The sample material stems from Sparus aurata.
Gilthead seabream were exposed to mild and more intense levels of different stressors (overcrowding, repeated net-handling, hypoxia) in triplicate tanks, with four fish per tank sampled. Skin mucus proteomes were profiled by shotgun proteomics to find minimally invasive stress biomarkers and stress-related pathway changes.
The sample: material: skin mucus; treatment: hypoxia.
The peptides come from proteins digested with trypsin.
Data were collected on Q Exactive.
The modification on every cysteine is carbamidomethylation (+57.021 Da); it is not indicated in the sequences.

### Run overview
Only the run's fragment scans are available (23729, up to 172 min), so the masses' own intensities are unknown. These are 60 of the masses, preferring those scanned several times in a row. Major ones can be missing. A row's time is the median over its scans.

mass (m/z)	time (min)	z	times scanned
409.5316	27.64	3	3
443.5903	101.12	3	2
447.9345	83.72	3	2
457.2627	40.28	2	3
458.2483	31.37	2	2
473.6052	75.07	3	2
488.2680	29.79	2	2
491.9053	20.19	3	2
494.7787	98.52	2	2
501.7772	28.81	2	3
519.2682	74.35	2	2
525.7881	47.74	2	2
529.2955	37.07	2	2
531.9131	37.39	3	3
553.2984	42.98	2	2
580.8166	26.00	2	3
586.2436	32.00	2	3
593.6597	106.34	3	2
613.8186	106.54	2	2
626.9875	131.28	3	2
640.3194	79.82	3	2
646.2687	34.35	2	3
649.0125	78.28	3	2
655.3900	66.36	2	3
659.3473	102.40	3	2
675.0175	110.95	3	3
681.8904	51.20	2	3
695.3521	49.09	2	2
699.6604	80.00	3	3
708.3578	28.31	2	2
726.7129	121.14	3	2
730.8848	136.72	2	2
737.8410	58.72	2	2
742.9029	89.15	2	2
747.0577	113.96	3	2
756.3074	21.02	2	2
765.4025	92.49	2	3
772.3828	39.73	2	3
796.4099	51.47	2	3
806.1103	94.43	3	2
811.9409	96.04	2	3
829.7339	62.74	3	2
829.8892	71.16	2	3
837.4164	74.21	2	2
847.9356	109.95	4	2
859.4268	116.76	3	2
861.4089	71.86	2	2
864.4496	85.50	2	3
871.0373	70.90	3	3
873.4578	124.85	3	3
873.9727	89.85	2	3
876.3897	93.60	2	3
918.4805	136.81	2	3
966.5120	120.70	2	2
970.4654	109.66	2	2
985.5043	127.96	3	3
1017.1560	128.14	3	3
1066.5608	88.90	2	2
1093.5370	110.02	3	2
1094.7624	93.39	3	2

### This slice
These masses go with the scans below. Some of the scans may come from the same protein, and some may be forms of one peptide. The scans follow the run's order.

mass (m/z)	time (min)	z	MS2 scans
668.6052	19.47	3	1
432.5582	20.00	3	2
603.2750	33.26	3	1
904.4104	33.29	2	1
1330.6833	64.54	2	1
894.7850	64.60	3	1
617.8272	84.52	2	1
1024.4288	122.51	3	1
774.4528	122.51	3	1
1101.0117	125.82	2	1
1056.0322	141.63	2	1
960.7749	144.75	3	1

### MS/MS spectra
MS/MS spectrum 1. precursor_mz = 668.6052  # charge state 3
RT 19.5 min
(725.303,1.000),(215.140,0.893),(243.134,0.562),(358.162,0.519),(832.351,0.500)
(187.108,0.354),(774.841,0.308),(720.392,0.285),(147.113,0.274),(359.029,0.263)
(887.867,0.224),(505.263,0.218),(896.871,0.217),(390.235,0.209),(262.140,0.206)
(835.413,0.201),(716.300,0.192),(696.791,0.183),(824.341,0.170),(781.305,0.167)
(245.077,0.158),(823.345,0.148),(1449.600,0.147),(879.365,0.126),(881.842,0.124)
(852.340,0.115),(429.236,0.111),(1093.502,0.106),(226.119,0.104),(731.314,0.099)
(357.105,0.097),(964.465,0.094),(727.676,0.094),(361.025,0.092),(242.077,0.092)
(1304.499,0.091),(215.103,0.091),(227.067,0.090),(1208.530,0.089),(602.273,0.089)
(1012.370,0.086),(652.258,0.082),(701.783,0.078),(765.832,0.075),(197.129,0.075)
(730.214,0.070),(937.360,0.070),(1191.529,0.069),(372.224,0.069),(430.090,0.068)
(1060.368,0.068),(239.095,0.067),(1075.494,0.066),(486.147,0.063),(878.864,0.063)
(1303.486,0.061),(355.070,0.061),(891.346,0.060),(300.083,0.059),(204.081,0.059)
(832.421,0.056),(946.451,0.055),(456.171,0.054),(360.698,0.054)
Explained peaks: none made
Possible identities: no confident match
Some peaks fit a peptide that may have been co-isolated: LCRGDECTCAEEDCTK/3 at m/z 668.59, with y1 147.113, b5 602.273, y5 652.258, b6 731.314, y6 781.305, y7 852.340, b7 891.346, y8 1012.370

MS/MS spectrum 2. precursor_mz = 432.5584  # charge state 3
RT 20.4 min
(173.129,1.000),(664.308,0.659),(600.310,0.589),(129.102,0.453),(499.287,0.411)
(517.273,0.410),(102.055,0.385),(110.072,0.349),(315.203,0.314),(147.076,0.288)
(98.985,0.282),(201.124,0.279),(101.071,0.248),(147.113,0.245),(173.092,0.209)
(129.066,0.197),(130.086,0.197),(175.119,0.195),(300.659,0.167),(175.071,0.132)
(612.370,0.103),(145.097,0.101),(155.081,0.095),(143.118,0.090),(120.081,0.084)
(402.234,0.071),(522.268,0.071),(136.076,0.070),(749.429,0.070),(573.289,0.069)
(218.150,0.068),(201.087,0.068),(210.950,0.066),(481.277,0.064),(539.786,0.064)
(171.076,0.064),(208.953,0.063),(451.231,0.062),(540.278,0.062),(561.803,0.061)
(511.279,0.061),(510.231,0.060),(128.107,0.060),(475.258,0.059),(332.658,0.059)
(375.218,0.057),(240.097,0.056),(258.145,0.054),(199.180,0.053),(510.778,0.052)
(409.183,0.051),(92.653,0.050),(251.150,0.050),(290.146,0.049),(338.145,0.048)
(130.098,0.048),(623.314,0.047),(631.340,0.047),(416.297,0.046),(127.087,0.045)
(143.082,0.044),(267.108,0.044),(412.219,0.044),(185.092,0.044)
Explained peaks:
E immonium	102.055
H immonium	110.072
y1-H2O	129.102
y1-NH3	130.086
a2	147.076
y1	147.113
b2	175.071
y2-NH3	201.124
y2	218.150
y3	315.203
int. AEH	338.145
y7²⁺	375.218
y4	402.234
int. AAEH	409.183
int. AEHI	451.231
y9²⁺	475.258
y5-H2O	481.277
y5	499.287
y10²⁺	510.778
y10²⁺+i	511.279
y6	612.370
y7	749.429
Possible identities:
* SSTAAEHIPSPAK, 0.99

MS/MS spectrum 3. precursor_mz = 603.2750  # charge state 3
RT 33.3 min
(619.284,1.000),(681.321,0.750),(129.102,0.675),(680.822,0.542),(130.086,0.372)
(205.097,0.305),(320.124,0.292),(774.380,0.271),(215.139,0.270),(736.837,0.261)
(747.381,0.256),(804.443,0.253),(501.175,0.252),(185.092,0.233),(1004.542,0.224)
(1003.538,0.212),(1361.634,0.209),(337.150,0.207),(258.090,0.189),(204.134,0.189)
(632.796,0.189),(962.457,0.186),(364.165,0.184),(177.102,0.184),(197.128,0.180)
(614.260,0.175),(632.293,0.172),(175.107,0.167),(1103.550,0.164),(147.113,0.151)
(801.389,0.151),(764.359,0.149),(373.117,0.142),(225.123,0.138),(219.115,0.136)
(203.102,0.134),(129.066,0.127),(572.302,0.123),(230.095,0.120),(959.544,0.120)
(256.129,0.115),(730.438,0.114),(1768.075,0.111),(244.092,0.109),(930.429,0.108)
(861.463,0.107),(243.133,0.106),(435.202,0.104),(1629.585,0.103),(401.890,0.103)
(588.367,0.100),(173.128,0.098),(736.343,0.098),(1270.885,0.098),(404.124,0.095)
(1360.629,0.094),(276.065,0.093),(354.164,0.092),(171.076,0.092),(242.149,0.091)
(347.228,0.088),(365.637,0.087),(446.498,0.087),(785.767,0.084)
Explained peaks:
y1-H2O	129.102
y1-NH3	130.086
y1	147.113
a2	177.102
y2	204.134
b2	205.097
int. PSA	256.129
b3	320.124
y3	364.165
int. PCD	373.117
int. CDQ	404.124
y4	435.202
int. DQPC	501.175
int. PCDQL	614.260
y6	619.284
y11²⁺	632.293
y11²⁺+i	632.796
y12²⁺	680.822
y12²⁺+i	681.321
y7	747.381
y10	1103.550
y12	1360.629
Possible identities:
* FGDQPCDQLKPSACGK, 0.99

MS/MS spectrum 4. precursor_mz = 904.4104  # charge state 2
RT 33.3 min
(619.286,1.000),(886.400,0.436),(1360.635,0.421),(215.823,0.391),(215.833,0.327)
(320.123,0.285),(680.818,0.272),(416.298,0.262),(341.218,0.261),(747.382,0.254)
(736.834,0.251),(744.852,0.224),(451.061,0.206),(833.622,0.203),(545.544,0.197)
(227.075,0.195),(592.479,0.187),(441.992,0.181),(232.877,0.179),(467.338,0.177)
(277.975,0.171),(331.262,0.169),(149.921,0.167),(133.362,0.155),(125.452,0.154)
Same neutral mass as scan 3, at another charge and at about the same time. The peaks in common include scan 3's b3, y6, y7, y12 and y12²⁺.
Explained peaks:
b3	320.123
y6	619.286
y12²⁺	680.818
y13²⁺	744.852
y7	747.382
y12	1360.635
Possible identities:
* FGDQPCDQLKPSACGK, 0.90

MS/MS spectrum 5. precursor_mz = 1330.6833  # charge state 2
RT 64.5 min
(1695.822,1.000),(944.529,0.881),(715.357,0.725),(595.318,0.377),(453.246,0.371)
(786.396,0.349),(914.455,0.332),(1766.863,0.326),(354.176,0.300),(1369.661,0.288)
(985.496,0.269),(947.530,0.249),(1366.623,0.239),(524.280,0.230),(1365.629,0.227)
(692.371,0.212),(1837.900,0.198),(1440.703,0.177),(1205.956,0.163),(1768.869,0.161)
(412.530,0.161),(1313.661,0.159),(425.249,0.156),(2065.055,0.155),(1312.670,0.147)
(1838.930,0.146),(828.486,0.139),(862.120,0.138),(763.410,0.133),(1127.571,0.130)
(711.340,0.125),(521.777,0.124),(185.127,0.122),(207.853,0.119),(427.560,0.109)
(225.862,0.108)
Explained peaks:
b2	185.127
int. PAGGA	354.176
int. PAGGAV	453.246
y7	715.357
y8	786.396
y10	914.455
b12-H2O	947.530
y11	985.496
y13	1127.571
y16	1312.670
y17	1369.661
y18	1440.703
y21	1695.822
y22	1766.863
y23	1837.900
y26	2065.055
Possible identities:
* LASVPAGGAVAAPSAAGGGAAAAGAAPAAAEEK, 0.90

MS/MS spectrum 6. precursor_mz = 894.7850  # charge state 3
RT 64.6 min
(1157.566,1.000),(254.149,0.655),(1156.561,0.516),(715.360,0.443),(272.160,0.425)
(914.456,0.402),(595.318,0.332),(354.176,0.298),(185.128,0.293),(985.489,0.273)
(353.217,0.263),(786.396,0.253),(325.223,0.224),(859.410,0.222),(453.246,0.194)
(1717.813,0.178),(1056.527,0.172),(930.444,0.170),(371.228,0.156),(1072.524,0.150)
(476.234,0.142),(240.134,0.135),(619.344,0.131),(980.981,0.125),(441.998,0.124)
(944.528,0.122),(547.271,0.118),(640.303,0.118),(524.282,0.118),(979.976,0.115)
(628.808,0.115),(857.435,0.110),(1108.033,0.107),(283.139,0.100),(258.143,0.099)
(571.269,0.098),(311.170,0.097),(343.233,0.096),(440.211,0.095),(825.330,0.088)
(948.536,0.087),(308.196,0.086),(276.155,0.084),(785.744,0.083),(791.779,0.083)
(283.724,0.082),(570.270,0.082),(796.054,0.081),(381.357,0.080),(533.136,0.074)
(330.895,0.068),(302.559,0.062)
Explained peaks: none made
Possible identities: unknown

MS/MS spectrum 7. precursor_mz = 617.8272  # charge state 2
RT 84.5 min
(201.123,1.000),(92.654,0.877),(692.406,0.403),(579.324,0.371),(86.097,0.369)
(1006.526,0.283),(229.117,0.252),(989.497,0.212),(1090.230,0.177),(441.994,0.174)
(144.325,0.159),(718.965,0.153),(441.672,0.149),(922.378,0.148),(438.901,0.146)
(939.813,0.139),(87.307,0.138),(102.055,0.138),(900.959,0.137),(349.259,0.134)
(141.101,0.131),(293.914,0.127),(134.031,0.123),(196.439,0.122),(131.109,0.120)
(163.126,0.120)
Explained peaks:
L/I immonium	86.097
E immonium	102.055
a2	201.123
b2	229.117
y4	579.324
y5	692.406
y8-NH3	989.497
y8	1006.526
Possible identities:
* DIANELYLQR, 0.90

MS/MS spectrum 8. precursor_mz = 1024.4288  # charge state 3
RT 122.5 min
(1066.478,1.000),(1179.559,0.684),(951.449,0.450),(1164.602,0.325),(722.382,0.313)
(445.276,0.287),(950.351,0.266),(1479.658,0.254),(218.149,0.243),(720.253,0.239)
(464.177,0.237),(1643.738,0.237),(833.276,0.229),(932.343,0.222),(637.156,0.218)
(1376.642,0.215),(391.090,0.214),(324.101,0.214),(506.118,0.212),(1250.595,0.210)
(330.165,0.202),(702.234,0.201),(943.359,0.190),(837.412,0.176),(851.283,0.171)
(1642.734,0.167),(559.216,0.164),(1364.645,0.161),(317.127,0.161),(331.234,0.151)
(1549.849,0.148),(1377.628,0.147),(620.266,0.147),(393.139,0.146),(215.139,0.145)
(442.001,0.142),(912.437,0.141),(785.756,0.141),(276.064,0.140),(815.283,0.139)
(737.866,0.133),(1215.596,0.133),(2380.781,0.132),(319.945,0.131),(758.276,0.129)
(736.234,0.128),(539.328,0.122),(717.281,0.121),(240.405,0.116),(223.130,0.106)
Explained peaks:
b2	215.139
y2	218.149
int. DC	276.064
int. CGV	317.127
int. YC	324.101
b3	330.165
y3	331.234
int. DCD	391.090
int. YDN	393.139
y4	445.276
int. YDNA	464.177
int. DCDD	506.118
b6-H2O	702.234
b6	720.253
y6	722.382
b7-H2O	833.276
y7	837.412
b7	851.283
b8-H2O	932.343
b8	950.351
y8	951.449
y9	1066.478
y10	1179.559
y11	1250.595
y12	1364.645
y13	1479.658
y14	1642.734
y14+i	1643.738
Possible identities:
* TLDCDDMVYCGVYDNALDNDNYNLAK, 0.99

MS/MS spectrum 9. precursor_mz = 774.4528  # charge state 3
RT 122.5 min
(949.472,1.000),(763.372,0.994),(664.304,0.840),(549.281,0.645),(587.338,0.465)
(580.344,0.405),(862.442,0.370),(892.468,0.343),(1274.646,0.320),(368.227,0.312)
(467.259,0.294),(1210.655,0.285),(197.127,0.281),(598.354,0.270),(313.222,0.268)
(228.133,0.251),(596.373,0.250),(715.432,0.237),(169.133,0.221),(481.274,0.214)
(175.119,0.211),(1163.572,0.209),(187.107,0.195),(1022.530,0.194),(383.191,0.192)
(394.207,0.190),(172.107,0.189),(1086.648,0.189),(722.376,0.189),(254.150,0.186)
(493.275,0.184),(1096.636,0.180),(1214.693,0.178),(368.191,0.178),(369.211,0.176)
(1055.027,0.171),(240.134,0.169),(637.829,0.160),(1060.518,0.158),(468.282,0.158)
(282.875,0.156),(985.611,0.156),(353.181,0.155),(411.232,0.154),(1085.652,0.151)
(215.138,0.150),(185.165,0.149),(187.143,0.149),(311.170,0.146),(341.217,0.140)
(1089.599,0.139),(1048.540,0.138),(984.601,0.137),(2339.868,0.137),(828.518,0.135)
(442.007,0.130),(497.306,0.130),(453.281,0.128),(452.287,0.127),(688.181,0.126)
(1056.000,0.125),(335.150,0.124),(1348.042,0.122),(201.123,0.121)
Explained peaks:
y1	175.119
b2	201.123
y5	664.304
y6	763.372
Possible identities:
* TVTVLLLFGAPALFIVCVTER isolated at M+2, 0.25

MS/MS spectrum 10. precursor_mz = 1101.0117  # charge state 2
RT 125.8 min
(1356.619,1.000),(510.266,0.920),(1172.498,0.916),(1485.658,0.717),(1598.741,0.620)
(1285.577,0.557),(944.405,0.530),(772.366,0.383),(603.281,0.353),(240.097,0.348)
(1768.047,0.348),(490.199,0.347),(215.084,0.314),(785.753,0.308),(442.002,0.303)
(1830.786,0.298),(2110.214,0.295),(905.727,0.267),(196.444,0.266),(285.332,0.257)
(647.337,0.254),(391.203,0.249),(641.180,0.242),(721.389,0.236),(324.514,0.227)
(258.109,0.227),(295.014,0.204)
Explained peaks:
b2-H2O	215.084
int. EQ-H2O	240.097
int. EQ	258.109
b4	490.199
y4	510.266
b5	603.281
y6	772.366
y8	944.405
y10	1172.498
y11	1285.577
y12	1356.619
y13	1485.658
y14	1598.741
Possible identities:
* MTEQLIEAINNGDFDAYTR, 0.99

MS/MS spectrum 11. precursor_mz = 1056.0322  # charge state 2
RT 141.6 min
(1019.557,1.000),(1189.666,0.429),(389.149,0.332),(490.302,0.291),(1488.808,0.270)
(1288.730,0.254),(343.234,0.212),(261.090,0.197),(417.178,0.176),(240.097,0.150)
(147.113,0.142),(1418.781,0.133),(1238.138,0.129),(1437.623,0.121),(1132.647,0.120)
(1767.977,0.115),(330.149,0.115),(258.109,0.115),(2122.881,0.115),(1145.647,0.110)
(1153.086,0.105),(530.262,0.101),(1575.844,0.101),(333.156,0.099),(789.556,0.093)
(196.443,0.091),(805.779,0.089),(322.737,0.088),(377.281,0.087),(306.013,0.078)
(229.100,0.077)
Explained peaks:
y1	147.113
int. PM	229.100
int. EQ-H2O	240.097
int. EQ	258.109
b2	261.090
int. PMT	330.149
y3	343.234
b3	389.149
int. PMTS	417.178
y4	490.302
int. PMTSI	530.262
y9	1019.557
y10	1132.647
y11	1189.666
y12	1288.730
y14	1488.808
y15	1575.844
Possible identities:
* MEQFSAEVGIPMTSIFPVK, 0.99

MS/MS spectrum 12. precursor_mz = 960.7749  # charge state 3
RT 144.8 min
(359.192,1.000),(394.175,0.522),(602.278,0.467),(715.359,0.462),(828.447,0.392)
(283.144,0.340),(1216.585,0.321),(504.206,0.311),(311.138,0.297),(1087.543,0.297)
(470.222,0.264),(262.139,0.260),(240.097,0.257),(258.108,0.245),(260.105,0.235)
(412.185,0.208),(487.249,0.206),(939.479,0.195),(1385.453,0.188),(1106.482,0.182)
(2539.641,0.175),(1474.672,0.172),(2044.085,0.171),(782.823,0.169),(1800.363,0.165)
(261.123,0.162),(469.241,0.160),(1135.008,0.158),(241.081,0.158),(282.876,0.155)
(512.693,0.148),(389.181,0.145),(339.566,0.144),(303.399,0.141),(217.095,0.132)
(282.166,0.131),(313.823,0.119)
Explained peaks:
int. EQ-H2O	240.097
int. EQ	258.108
int. MQ	260.105
int. PY	261.123
y2	262.139
a2	283.144
b2	311.138
y3	359.192
int. PYQ	389.181
b3-H2O	394.175
b3	412.185
y4-H2O	469.241
y4-NH3	470.222
y4	487.249
int. PYQD	504.206
y5	602.278
y6	715.359
y7	828.447
y8-NH3	939.479
y9	1087.543
y10	1216.585
Possible identities:
* YFTFPYQDMTLEQEMQLLDQPDK, 0.90

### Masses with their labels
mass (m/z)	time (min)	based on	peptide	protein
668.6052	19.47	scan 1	unknown	-
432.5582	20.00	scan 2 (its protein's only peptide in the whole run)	SSTAAEHIPSPAK	HMGCS1 (rests on one peptide)
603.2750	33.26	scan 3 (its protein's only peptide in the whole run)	FGDQPCDQLKPSACGK	C-type lectin domain-containing protein (A0A671TQJ0) (rests on one peptide)
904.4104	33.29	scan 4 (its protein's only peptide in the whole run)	FGDQPCDQLKPSACGK	C-type lectin domain-containing protein (A0A671TQJ0) (rests on one peptide)
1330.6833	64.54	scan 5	LASVPAGGAVAAPSAAGGGAAAAGAAPAAAEEK	RPLP2
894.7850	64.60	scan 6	unknown	-
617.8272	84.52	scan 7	DIANELYLQR	GFPT2
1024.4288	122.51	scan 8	TLDCDDMVYCGVYDNALDNDNYNLAK	AGL
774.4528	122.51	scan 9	TVTVLLLFGAPALFIVCVTER isolated at M+2 (only a guess)	XPNPEP1, if the peptide is right
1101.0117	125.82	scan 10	MTEQLIEAINNGDFDAYTR	a variant or close relative of camk2g
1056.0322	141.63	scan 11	MEQFSAEVGIPMTSIFPVK	Interferon-induced protein 44-like (A0A671TXC7)
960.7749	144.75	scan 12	YFTFPYQDMTLEQEMQLLDQPDK	AGL

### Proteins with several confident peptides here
- Scans 8 and 12: 2 peptides of Glycogen debranching enzyme (AGL, A0A671UFB2). These scans cover residues 439-461 and 1426-1451 of its 1542 residues.